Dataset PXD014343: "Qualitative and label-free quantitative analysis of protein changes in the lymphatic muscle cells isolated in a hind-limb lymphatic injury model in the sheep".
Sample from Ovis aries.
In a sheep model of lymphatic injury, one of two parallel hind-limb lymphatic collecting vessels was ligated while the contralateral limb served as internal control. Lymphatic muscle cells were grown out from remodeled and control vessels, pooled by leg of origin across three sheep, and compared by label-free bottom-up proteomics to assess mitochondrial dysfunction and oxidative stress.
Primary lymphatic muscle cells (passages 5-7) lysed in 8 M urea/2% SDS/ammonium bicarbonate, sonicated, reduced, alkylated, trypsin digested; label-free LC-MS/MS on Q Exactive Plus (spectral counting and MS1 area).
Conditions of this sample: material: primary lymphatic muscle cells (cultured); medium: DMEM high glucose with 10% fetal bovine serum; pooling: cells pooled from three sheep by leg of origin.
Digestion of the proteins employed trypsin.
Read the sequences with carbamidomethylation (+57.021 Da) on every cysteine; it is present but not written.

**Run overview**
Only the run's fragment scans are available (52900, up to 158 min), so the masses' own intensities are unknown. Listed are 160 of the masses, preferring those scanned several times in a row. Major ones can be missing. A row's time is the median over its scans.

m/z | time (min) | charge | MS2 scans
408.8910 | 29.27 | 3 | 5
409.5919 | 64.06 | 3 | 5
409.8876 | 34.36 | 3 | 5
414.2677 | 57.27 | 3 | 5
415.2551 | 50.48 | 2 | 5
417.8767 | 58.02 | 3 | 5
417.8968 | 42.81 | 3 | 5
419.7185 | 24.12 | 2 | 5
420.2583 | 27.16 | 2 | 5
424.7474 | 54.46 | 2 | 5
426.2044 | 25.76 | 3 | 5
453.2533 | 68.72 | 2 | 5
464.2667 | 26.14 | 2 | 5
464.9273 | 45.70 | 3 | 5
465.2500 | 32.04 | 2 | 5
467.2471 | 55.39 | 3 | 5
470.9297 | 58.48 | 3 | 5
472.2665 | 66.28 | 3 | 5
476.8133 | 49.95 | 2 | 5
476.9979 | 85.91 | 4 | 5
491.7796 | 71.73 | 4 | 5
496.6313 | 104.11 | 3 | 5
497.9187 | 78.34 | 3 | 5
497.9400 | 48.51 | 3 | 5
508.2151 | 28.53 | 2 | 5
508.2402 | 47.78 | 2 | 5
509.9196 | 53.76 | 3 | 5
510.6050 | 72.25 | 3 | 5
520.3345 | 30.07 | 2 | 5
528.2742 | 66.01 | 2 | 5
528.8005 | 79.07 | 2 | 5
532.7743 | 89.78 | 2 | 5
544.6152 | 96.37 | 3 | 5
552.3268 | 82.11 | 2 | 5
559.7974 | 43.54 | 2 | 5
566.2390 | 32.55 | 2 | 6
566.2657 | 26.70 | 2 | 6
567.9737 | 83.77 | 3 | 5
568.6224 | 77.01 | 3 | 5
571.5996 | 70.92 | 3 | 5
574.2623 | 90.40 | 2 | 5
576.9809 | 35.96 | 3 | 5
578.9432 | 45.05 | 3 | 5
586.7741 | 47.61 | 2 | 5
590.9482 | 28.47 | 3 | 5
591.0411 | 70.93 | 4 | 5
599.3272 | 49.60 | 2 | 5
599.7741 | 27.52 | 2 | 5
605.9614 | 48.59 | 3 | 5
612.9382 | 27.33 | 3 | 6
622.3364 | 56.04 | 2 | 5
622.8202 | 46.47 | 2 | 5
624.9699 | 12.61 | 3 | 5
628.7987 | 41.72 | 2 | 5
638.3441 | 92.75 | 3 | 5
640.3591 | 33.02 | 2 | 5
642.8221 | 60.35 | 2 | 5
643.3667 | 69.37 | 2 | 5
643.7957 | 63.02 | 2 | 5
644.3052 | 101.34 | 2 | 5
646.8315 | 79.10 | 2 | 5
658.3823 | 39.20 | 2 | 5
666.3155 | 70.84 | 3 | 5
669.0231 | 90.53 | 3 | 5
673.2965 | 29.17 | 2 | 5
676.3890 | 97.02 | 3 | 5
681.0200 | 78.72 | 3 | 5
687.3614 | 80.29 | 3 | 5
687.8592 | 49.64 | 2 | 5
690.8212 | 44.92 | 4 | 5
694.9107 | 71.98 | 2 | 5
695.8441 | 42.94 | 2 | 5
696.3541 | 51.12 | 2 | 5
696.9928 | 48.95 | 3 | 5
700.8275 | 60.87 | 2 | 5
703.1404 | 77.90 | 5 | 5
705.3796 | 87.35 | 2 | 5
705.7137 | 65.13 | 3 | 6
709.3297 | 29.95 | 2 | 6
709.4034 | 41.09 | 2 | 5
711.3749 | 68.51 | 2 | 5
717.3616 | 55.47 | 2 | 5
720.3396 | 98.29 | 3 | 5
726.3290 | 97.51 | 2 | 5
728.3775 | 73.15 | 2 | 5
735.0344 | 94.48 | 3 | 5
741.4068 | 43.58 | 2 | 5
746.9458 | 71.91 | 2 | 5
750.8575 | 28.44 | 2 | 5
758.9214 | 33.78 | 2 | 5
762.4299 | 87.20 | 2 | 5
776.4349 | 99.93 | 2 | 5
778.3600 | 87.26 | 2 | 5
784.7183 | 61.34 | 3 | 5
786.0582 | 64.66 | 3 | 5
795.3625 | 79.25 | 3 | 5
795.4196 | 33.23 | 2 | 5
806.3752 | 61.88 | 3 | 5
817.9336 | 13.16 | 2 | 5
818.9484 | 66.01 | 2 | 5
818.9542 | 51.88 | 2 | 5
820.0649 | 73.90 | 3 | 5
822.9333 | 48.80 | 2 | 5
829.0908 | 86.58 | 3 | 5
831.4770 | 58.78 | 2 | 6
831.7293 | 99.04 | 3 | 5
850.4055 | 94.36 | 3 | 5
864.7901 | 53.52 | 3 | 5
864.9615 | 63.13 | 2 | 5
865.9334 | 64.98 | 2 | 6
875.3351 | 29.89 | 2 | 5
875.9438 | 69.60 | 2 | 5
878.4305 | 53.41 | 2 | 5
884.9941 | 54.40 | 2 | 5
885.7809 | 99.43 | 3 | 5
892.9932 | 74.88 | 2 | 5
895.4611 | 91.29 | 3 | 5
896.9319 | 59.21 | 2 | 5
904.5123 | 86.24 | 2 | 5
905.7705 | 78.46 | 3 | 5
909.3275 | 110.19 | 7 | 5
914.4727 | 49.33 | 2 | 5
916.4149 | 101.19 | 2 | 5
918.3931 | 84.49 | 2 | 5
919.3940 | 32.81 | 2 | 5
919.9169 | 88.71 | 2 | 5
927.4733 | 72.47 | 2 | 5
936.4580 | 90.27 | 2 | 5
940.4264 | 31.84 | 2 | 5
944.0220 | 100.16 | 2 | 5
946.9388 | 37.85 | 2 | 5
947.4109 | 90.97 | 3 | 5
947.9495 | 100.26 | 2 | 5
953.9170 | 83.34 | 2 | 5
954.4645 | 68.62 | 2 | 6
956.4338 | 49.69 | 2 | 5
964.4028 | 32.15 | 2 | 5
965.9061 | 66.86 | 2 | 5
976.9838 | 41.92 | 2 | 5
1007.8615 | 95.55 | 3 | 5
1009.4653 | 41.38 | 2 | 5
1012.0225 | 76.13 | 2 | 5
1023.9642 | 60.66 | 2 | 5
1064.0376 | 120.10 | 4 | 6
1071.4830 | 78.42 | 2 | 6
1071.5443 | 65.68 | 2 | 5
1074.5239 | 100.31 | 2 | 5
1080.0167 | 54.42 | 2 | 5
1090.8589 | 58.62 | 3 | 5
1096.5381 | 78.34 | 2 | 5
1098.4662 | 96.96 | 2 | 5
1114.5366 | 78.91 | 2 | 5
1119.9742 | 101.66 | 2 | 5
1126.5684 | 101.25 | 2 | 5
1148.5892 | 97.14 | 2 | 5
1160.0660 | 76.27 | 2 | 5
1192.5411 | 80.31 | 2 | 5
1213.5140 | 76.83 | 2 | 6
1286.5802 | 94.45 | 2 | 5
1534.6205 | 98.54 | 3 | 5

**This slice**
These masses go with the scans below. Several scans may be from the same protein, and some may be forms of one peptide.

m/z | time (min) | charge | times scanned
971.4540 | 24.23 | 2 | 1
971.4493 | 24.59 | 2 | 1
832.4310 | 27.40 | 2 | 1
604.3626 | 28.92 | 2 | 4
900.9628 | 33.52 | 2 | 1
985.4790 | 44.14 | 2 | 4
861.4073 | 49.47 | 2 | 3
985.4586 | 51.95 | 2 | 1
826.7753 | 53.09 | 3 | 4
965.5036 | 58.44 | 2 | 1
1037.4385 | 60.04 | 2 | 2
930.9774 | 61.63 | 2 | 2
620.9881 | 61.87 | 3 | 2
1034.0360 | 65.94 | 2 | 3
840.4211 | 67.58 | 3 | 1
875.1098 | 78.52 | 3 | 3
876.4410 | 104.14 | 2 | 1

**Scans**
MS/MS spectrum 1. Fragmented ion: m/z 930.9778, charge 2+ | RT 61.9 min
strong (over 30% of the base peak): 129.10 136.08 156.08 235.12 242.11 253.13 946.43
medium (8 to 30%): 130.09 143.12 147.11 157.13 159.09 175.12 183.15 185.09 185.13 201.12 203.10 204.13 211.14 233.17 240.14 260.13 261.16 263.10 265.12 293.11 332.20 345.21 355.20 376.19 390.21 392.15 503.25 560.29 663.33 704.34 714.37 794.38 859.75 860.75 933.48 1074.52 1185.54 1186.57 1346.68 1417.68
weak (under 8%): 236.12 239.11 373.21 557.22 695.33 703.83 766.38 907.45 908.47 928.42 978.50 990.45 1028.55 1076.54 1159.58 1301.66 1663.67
Rank 1: ALFLDVQKPSQDEWGK - 99%
Fragment matches: 147.11 = y1 +K, 204.13 = y2 +G, 390.21 = y3 +W, 946.43 = y8, 1074.52 = y9 +K, 1301.66 = y11 +VQ, 185.13 = b2 +AL, 332.20 = b3 +F, 129.10 = y1-H2O, 130.09 = y1-NH3, 928.42 = y8-H2O, 157.13 = a2, 376.19 = FLD internal, 159.09 = imm(W)

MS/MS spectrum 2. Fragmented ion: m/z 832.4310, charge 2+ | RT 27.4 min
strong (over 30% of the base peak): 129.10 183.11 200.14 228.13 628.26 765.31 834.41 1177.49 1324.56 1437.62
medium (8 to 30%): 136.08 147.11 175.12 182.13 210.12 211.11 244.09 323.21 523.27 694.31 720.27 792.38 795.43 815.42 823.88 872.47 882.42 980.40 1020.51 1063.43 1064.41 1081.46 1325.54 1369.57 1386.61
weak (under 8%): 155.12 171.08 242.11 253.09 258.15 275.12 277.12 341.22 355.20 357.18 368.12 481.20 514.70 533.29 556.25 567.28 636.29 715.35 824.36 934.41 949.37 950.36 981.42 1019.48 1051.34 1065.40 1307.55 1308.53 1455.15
Rank 1: KADSYGAVPELKEEK - 90%
Fragment matches: 147.11 = y1 +K, 533.29 = y4 +KEE, 872.47 = y7 +PEL, 200.14 = b2 +KA, 792.38 = b8, 129.10 = y1-H2O, 258.15 = y2-H2O, 182.13 = b2-H2O, 183.11 = b2-NH3, 228.13 = GAV internal, 136.08 = imm(Y)

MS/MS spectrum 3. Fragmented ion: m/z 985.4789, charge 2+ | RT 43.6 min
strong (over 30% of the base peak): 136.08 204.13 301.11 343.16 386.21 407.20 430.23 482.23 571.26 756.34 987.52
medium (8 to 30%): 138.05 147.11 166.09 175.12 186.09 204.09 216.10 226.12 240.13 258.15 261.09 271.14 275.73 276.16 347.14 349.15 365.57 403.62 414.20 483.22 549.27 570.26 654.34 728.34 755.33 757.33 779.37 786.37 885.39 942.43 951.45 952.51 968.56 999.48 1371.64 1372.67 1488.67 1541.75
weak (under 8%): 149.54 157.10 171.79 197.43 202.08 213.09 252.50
Rank 1: GVNTGAVGSYIYDKDPEGK - 90%
Fragment matches: 147.11 = y1 +K, 204.13 = y2 +G, 430.23 = y4 +PE, 951.45 = y8, 1371.64 = y12, 1541.75 = y14 +AV, 157.10 = b2 +GV, 271.14 = b3 +N, 482.23 = b6-H2O, 483.22 = b6-NH3, 407.20 = YDK internal, 136.08 = imm(Y)

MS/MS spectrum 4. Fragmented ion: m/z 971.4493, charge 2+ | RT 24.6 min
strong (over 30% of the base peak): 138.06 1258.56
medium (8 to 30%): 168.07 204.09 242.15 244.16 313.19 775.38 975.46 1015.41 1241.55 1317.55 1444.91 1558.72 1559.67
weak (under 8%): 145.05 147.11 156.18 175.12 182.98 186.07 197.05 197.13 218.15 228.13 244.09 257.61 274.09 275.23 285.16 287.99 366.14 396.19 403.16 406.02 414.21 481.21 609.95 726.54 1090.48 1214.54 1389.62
Rank 1: AAVAAGDQPADAEMRDEPK - 90%
Fragment matches: 147.11 = y1 +K, 244.16 = y2 +P, 775.38 = y6, 975.46 = y8 +AE, 1090.48 = y9 +D, 1258.56 = y11 +PA, 242.15 = b3 +AAV, 313.19 = b4 +A, 1241.55 = y11-NH3, 244.09 = DQ internal

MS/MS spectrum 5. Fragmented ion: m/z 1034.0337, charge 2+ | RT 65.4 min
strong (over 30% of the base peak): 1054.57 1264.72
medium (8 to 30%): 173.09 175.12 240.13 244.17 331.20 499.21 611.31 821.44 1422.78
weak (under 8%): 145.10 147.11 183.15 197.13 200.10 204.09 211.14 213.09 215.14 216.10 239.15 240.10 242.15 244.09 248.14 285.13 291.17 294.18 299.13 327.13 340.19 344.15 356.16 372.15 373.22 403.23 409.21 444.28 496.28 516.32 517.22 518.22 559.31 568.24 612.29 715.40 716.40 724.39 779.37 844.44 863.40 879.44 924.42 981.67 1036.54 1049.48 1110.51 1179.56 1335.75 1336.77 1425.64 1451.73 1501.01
Rank 1: TAESGAQSAPLPLEGVDISPK - 99%
Fragment matches: 147.11 = y1 +K, 244.17 = y2 +P, 331.20 = y3 +S, 444.28 = y4 +I, 559.31 = y5 +D, 715.40 = y7 +GV, 844.44 = y8 +E, 1054.57 = y10 +PL, 1264.72 = y12 +PL, 1335.75 = y13 +A, 1422.78 = y14 +S, 173.09 = b2 +TA, 517.22 = b6, 499.21 = b6-H2O, 145.10 = a2, 183.15 = PL-CO internal, 200.10 = AQ internal, 211.14 = PL internal, 216.10 = QS internal, 340.19 = PLE internal, 344.15 = SGAQ internal, 496.28 = PLEGV internal, 611.31 = PLEGVD internal

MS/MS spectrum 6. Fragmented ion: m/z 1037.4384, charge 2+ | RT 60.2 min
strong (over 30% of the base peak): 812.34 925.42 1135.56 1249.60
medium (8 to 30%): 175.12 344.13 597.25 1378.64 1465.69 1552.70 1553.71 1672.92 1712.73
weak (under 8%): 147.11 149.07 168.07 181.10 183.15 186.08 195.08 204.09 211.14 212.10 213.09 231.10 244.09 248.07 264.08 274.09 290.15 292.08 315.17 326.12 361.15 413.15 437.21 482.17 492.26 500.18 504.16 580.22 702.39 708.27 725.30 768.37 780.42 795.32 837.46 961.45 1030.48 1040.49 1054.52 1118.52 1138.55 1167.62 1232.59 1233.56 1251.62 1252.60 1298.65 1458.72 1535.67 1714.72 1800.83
Rank 1: ETMCSSENPILSQCFDR - 99%
Fragment matches: 175.12 = y1 +R, 290.15 = y2 +D, 437.21 = y3 +F, 597.25 = y4 +C, 725.30 = y5 +Q, 812.34 = y6 +S, 925.42 = y7 +L, 1135.56 = y9 +PI, 1249.60 = y10 +N, 1378.64 = y11 +E, 1552.70 = y13 +SS, 1712.73 = y14 +C, 231.10 = b2 +ET, 580.22 = y4-NH3, 708.27 = y5-NH3, 1118.52 = y9-NH3, 1535.67 = y13-NH3, 213.09 = b2-H2O, 344.13 = b3-H2O, 504.16 = b4-H2O, 183.15 = PI-CO internal, 211.14 = PI internal, 212.10 = NP internal, 244.09 = EN internal, 248.07 = CS internal, 264.08 = MC-CO internal, 292.08 = MC internal, 1553.71 = y13 isotope

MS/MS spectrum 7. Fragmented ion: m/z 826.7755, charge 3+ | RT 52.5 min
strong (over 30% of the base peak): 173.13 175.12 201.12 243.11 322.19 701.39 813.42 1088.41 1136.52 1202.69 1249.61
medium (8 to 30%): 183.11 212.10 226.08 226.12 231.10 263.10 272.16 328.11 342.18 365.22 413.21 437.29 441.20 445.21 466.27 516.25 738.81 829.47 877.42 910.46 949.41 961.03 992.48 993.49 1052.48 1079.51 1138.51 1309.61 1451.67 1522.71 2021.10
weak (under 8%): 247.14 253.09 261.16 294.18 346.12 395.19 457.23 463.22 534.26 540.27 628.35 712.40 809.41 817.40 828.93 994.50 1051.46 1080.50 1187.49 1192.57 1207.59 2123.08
Rank 1: N[+0.9840]ILDTSWPTPPPALREASELLR as its M+1 isotope - 50%
Fragment matches: 175.12 = y1 +R, 2021.10 = y18, 457.23 = b4, 540.27 = b5-H2O, 201.12 = a2

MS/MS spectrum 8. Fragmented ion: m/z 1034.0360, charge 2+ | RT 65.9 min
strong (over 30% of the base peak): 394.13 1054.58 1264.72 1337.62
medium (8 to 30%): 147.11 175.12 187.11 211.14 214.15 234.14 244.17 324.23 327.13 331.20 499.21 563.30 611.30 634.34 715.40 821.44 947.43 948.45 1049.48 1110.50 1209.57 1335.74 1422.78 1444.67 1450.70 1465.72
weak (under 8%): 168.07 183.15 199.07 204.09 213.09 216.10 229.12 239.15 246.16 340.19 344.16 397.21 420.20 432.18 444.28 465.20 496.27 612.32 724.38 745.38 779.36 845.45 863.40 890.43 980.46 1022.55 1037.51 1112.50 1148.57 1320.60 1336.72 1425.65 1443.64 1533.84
Same precursor as scan 5. The peaks in common include scan 5's y2, y3, y4, y7, y10, y12, y13 and y14.
Rank 1: TAESGAQSAPLPLEGVDISPK - 90%
Fragment matches: 147.11 = y1 +K, 244.17 = y2 +P, 331.20 = y3 +S, 444.28 = y4 +I, 715.40 = y7 +GVD, 1054.58 = y10 +PLE, 1264.72 = y12 +PL, 1335.74 = y13 +A, 1422.78 = y14 +S, 1533.84 = y15-NH3, 499.21 = b6-H2O, 216.10 = SGA internal, 324.23 = LPL internal, 340.19 = PLE internal, 344.16 = SGAQ internal, 397.21 = PLEG internal, 496.27 = PLEGV internal, 611.30 = PLEGVD internal

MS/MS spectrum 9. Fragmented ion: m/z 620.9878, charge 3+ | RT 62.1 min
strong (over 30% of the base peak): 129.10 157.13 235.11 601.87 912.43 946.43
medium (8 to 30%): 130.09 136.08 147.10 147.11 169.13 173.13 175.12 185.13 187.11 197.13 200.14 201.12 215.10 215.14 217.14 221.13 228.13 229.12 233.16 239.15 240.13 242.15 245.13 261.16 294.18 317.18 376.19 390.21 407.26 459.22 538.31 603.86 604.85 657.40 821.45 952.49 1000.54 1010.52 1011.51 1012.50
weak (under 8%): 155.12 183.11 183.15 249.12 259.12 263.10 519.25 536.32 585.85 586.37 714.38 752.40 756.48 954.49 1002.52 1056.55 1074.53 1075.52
Same neutral mass as scan 1, in a different charge state and at about the same time. Shared peaks include scan 1's b2, y1, y3, y8 and y9.
Rank 1: ALFLDVQKPSQDEWGK - 90%
Fragment matches: 147.11 = y1 +K, 390.21 = y3 +WG, 519.25 = y4 +E, 946.43 = y8, 1074.53 = y9 +K, 185.13 = b2 +AL, 129.10 = y1-H2O, 130.09 = y1-NH3, 187.11 = y2-NH3, 157.13 = a2, 376.19 = FLD internal

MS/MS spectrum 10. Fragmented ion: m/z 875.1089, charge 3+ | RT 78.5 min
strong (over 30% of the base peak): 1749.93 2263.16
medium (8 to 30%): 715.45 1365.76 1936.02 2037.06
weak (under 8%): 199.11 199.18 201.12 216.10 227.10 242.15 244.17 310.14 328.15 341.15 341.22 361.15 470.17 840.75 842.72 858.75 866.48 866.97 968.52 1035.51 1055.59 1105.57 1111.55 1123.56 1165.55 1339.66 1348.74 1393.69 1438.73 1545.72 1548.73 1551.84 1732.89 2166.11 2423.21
Rank 1: SLCPETWPTWPGRPQDGVTVLAR - 90%
Fragment matches: 715.45 = y7, 1055.59 = y10 +PQD, 1365.76 = y13 +PGR, 1551.84 = y14 +W, 1749.93 = y16 +PT, 1936.02 = y17 +W, 968.52 = y17²⁺, 2037.06 = y18 +T, 2166.11 = y19 +E, 2263.16 = y20 +P, 2423.21 = y21 +C, 201.12 = b2 +SL, 361.15 = b3 +C, 1348.74 = y13-NH3, 866.48 = y16-H2O²⁺, 866.97 = y16-NH3²⁺, 1123.56 = y20-NH3²⁺, 199.11 = PT internal, 227.10 = PE internal, 310.14 = PET-H2O internal, 328.15 = PET internal, 341.15 = PQD internal

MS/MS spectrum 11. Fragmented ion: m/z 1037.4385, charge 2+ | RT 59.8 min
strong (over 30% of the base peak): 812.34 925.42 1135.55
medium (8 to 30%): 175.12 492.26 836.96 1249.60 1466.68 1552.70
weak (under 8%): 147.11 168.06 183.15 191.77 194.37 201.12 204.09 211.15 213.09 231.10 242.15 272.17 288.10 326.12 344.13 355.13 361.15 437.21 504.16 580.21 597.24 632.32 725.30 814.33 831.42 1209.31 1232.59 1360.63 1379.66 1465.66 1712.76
The same precursor as scan 6 and at about the same time. Recurring here: scan 6's y3, y4, y5, y6, y7, y9, y10 and y13.
Rank 1: ETMCSSENPILSQCFDR - 99%
Fragment matches: 175.12 = y1 +R, 437.21 = y3 +FD, 597.24 = y4 +C, 725.30 = y5 +Q, 812.34 = y6 +S, 925.42 = y7 +L, 1135.55 = y9 +PI, 1249.60 = y10 +N, 1552.70 = y13 +SSE, 231.10 = b2 +ET, 580.21 = y4-NH3, 1360.63 = y11-H2O, 213.09 = b2-H2O, 344.13 = b3-H2O, 504.16 = b4-H2O, 183.15 = PI-CO internal, 201.12 = LS internal, 211.15 = PI internal

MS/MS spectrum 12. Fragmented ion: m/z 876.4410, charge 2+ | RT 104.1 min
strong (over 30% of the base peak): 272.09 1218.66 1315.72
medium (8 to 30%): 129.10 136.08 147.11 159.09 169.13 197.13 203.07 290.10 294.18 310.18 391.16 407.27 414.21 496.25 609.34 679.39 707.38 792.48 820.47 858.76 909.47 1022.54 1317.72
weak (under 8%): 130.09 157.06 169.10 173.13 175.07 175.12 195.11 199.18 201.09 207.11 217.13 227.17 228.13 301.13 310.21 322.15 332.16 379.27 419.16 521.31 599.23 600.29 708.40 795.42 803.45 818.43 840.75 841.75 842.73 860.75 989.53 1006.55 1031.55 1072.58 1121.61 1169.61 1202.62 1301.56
Rank 1: SDSFPPVINWLWYK - 99%
Fragment matches: 147.11 = y1 +K, 310.18 = y2 +Y, 496.25 = y3 +W, 609.34 = y4 +L, 795.42 = y5 +W, 909.47 = y6 +N, 1022.54 = y7 +I, 1121.61 = y8 +V, 1218.66 = y9 +P, 1315.72 = y10 +P, 203.07 = b2 +SD, 290.10 = b3 +S, 129.10 = y1-H2O, 130.09 = y1-NH3, 272.09 = b3-H2O, 419.16 = b4-H2O, 175.07 = a2, 169.13 = PV-CO internal, 195.11 = PP internal, 197.13 = PV internal, 228.13 = IN internal, 294.18 = PPV internal, 301.13 = NW internal, 310.21 = PVI internal, 332.16 = SFP internal, 407.27 = PPVI internal, 414.21 = INW internal, 521.31 = PPVIN internal, 600.29 = NWLW internal, 136.08 = imm(Y), 159.09 = imm(W)

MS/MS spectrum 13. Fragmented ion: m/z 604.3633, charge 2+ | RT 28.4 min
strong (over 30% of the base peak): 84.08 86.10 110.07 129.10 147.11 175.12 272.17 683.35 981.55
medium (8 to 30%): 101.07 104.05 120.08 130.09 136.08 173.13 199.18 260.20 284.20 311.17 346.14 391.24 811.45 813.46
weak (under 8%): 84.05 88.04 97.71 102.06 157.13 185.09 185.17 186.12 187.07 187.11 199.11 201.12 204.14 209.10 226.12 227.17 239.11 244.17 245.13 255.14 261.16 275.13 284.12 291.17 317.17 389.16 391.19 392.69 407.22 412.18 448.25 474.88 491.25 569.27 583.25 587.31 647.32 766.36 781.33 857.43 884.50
Rank 1: IIGLKPQGEPR - 99%
Fragment matches: 175.12 = y1 +R, 272.17 = y2 +P, 683.35 = y6, 811.45 = y7 +K, 981.55 = y9 +GL, 227.17 = b2 +II, 284.20 = b3 +G, 255.14 = y2-NH3, 569.27 = y5-NH3, 199.18 = a2, 284.12 = GEP internal, 412.18 = PQGE internal, 84.05 = imm(E-H2O), 84.08 = imm(K-NH3), 86.10 = imm(L/I), 101.07 = imm(Q), 102.06 = imm(E)

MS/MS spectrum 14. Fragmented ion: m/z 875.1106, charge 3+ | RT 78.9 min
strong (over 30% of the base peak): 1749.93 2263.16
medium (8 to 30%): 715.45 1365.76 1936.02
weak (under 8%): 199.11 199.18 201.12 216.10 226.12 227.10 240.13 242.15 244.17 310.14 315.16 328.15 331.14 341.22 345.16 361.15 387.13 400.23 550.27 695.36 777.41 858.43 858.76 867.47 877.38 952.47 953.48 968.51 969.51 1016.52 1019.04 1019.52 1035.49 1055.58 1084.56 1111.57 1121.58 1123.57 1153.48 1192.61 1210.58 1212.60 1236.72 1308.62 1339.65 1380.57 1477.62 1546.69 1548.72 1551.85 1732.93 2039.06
Same precursor as scan 10 and at about the same time. Recurring here: that scan's y7, y10, y13, y14, y16, y17, y17²⁺ and y20.
Rank 1: SLCPETWPTWPGRPQDGVTVLAR - 90%
Fragment matches: 715.45 = y7, 1055.58 = y10 +PQD, 1365.76 = y13 +PGR, 1551.85 = y14 +W, 1749.93 = y16 +PT, 1936.02 = y17 +W, 968.51 = y17²⁺, 1019.04 = y18²⁺ +T, 2263.16 = y20 +PE, 201.12 = b2 +SL, 361.15 = b3 +C, 1123.57 = y20-NH3²⁺, 199.11 = PT internal, 226.12 = PQ internal, 227.10 = PE internal, 310.14 = PET-H2O internal, 328.15 = PET internal, 387.13 = CPE internal, 695.36 = PTWPGR internal

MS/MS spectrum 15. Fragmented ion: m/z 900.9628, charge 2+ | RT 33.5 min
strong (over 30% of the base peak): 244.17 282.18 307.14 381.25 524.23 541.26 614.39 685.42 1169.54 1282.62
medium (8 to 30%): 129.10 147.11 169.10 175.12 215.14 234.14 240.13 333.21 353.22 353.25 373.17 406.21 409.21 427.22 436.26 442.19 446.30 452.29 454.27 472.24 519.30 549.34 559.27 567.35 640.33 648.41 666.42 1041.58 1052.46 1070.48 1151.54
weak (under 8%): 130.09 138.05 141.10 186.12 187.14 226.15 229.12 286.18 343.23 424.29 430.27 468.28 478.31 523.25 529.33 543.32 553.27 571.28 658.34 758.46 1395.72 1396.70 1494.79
Rank 1: KSEHATEGETVILVCK - 90%
Fragment matches: 147.11 = y1 +K, 307.14 = y2 +C, 406.21 = y3 +V, 519.30 = y4 +L, 553.27 = b5, 1070.48 = b10, 1169.54 = b11 +V, 1282.62 = b12 +I, 1395.72 = b13 +L, 1494.79 = b14 +V, 129.10 = y1-H2O, 130.09 = y1-NH3, 1052.46 = b10-H2O, 1151.54 = b11-H2O

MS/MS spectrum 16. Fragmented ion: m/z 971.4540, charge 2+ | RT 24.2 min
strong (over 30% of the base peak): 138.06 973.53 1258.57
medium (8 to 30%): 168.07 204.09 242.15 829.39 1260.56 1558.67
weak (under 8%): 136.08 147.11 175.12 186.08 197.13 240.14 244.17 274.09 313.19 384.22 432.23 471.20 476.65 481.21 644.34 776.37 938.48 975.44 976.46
Same precursor as scan 4 and at about the same time. The peaks in common include scan 4's b3, b4, y1, y2, y8 and y11.
Rank 1: AAVAAGDQPADAEMRDEPK - 90%
Fragment matches: 147.11 = y1 +K, 244.17 = y2 +P, 644.34 = y5 +RDE, 975.44 = y8 +AEM, 1258.57 = y11 +PAD, 1558.67 = y14 +GDQ, 242.15 = b3 +AAV, 313.19 = b4 +A, 384.22 = b5 +A

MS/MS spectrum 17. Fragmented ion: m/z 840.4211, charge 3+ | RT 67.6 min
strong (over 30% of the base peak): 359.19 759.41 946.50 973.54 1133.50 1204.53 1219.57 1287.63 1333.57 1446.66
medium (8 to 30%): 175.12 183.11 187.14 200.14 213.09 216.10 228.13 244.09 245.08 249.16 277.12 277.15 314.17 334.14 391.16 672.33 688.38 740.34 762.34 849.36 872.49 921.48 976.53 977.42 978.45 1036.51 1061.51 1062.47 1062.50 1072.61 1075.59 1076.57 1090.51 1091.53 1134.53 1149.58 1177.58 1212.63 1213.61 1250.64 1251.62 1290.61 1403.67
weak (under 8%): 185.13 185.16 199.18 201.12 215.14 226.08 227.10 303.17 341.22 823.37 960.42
Rank 1: SPRPHNEEDAAELVTIAQAVNTR as its M+1 isotope - 90%
Fragment matches: 175.12 = y1 +R, 688.38 = y6, 759.41 = y7 +A, 872.49 = y8 +I, 973.54 = y9 +T, 1072.61 = y10 +V, 1062.47 = b9, 1133.50 = b10 +A, 1204.53 = b11 +A, 1333.57 = b12 +E, 1446.66 = b13 +L, 672.33 = b6-NH3, 314.17 = AEL internal

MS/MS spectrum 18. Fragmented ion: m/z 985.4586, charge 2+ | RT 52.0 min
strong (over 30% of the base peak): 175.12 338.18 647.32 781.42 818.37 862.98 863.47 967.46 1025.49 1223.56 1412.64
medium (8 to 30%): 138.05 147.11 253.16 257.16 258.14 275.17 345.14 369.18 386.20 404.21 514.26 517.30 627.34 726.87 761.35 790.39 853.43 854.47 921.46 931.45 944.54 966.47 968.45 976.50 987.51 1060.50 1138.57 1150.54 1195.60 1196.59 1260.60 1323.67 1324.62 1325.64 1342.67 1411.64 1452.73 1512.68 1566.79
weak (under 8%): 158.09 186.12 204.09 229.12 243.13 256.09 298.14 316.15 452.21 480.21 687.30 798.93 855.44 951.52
Rank 1: IDSAATSTYELGNPPDYR - 99%
Fragment matches: 175.12 = y1 +R, 338.18 = y2 +Y, 647.32 = y5 +PPD, 761.35 = y6 +N, 818.37 = y7 +G, 931.45 = y8 +L, 1060.50 = y9 +E, 1223.56 = y10 +Y, 1324.62 = y11 +T, 1411.64 = y12 +S, 1512.68 = y13 +T, 229.12 = b2 +ID, 316.15 = b3 +S, 158.09 = y1-NH3, 298.14 = b3-H2O, 369.18 = b4-H2O, 345.14 = DSAA internal
Looks chimeric with: EDLRLPEGDLGKEIEQK, charge 2, m/z 985.01; its peaks: 147.11 = y1, 275.17 = y2, 404.21 = y3, 514.26 = b4, 517.30 = y4, 627.34 = b5, 853.43 = b7, 944.54 = y8, 1025.49 = b9, 1138.57 = b10, 1195.60 = b11, 1342.67 = y12, 1452.73 = b13

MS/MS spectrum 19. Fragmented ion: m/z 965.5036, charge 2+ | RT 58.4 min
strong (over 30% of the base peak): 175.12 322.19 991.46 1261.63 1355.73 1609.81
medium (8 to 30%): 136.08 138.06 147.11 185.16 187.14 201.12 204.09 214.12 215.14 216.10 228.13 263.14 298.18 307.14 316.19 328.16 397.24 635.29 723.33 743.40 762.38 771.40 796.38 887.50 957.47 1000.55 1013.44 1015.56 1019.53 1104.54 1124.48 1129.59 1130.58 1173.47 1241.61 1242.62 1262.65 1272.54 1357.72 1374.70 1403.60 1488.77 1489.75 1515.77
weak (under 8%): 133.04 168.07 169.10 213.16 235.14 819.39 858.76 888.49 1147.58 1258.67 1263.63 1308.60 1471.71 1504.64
Rank 1: TLTVCPGSVQPLSSQSLR - 90%
Fragment matches: 175.12 = y1 +R, 887.50 = y8, 1015.56 = y9 +Q, 1258.67 = y12 +GSV, 1355.73 = y13 +P, 1515.77 = y14 +C, 215.14 = b2 +TL, 316.19 = b3 +T, 298.18 = b3-H2O, 397.24 = b4-H2O, 187.14 = a2, 133.04 = imm(C(cam))

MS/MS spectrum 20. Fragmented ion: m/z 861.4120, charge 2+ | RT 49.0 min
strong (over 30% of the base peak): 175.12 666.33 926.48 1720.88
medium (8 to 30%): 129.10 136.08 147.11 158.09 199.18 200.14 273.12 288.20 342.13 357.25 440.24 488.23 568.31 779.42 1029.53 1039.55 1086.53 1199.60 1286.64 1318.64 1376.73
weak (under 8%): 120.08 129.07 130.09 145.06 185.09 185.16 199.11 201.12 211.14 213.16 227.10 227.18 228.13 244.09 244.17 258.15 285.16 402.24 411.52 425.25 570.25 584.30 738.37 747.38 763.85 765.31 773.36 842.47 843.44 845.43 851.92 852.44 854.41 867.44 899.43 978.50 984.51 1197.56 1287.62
Rank 1: SGQYSCIFLPEHAGR - 90%
Fragment matches: 175.12 = y1 +R, 440.24 = y4 +HAG, 666.33 = y6 +PE, 779.42 = y7 +L, 926.48 = y8 +F, 1199.60 = y10 +CI, 1286.64 = y11 +S, 145.06 = b2 +SG, 273.12 = b3 +Q, 158.09 = y1-NH3, 120.08 = imm(F), 136.08 = imm(Y)

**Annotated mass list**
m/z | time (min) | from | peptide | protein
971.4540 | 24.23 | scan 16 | AAVAAGDQPADAEMRDEPK | FKBP4
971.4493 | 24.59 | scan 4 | AAVAAGDQPADAEMRDEPK | FKBP4
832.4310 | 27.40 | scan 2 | KADSYGAVPELKEEK | Hydroxysteroid dehydrogenase-like protein 2 (A0A836ABU4)
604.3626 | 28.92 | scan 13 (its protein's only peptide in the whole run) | IIGLKPQGEPR | ATPase Na+/K+ transporting subunit beta 3 (A0AC11DAD1) (rests on one peptide)
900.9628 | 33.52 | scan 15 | KSEHATEGETVILVCK | Basigin (A0A6P3EDY8)
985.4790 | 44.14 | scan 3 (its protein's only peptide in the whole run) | GVNTGAVGSYIYDKDPEGK | Cysteine-rich protein 2 (A0A6P7D333) (rests on one peptide)
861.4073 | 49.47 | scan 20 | SGQYSCIFLPEHAGR | Basigin (A0A6P3EDY8)
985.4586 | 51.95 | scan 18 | IDSAATSTYELGNPPDYR | Low molecular weight phosphotyrosine protein phosphatase (A0A836AIF8)
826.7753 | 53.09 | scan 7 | N[+0.9840]ILDTSWPTPPPALREASELLR as its M+1 isotope (only a guess) | MYO1C, if the peptide is right
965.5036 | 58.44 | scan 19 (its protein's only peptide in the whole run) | TLTVCPGSVQPLSSQSLR | Laminin G domain-containing protein (A0A836CTA9) (rests on one peptide)
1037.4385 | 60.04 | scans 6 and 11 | ETMCSSENPILSQCFDR | MYO1C
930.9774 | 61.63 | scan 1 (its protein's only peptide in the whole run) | ALFLDVQKPSQDEWGK | Ferritin (A0A6P3ECH0) (rests on one peptide)
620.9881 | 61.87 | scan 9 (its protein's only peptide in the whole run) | ALFLDVQKPSQDEWGK | Ferritin (A0A6P3ECH0) (rests on one peptide)
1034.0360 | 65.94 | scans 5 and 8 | TAESGAQSAPLPLEGVDISPK | FKBP4
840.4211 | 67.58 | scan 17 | SPRPHNEEDAAELVTIAQAVNTR as its M+1 isotope | UBA1
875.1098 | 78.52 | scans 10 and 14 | SLCPETWPTWPGRPQDGVTVLAR | MYO1C
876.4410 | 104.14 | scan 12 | SDSFPPVINWLWYK | Basigin (A0A6P3EDY8)

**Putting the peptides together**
- Scans 4, 5, 8 and 16: 2 peptides of FKBP prolyl isomerase 4 (FKBP4, A0AC11BQM0). These scans cover residues 8-28 and 442-460 of its 474 residues.
- Scans 6, 10, 11 and 14: 2 peptides of Myosin IC (MYO1C, A0AC11BHL6). These scans cover residues 615-631 and 720-742 of its 1106 residues. Scan 7 may belong here too.
- Scans 12, 15 and 20: 3 peptides of Basigin (JEQ12_016723, A0A6P3EDY8). These scans cover residues 82-96 and 112-141 of its 269 residues.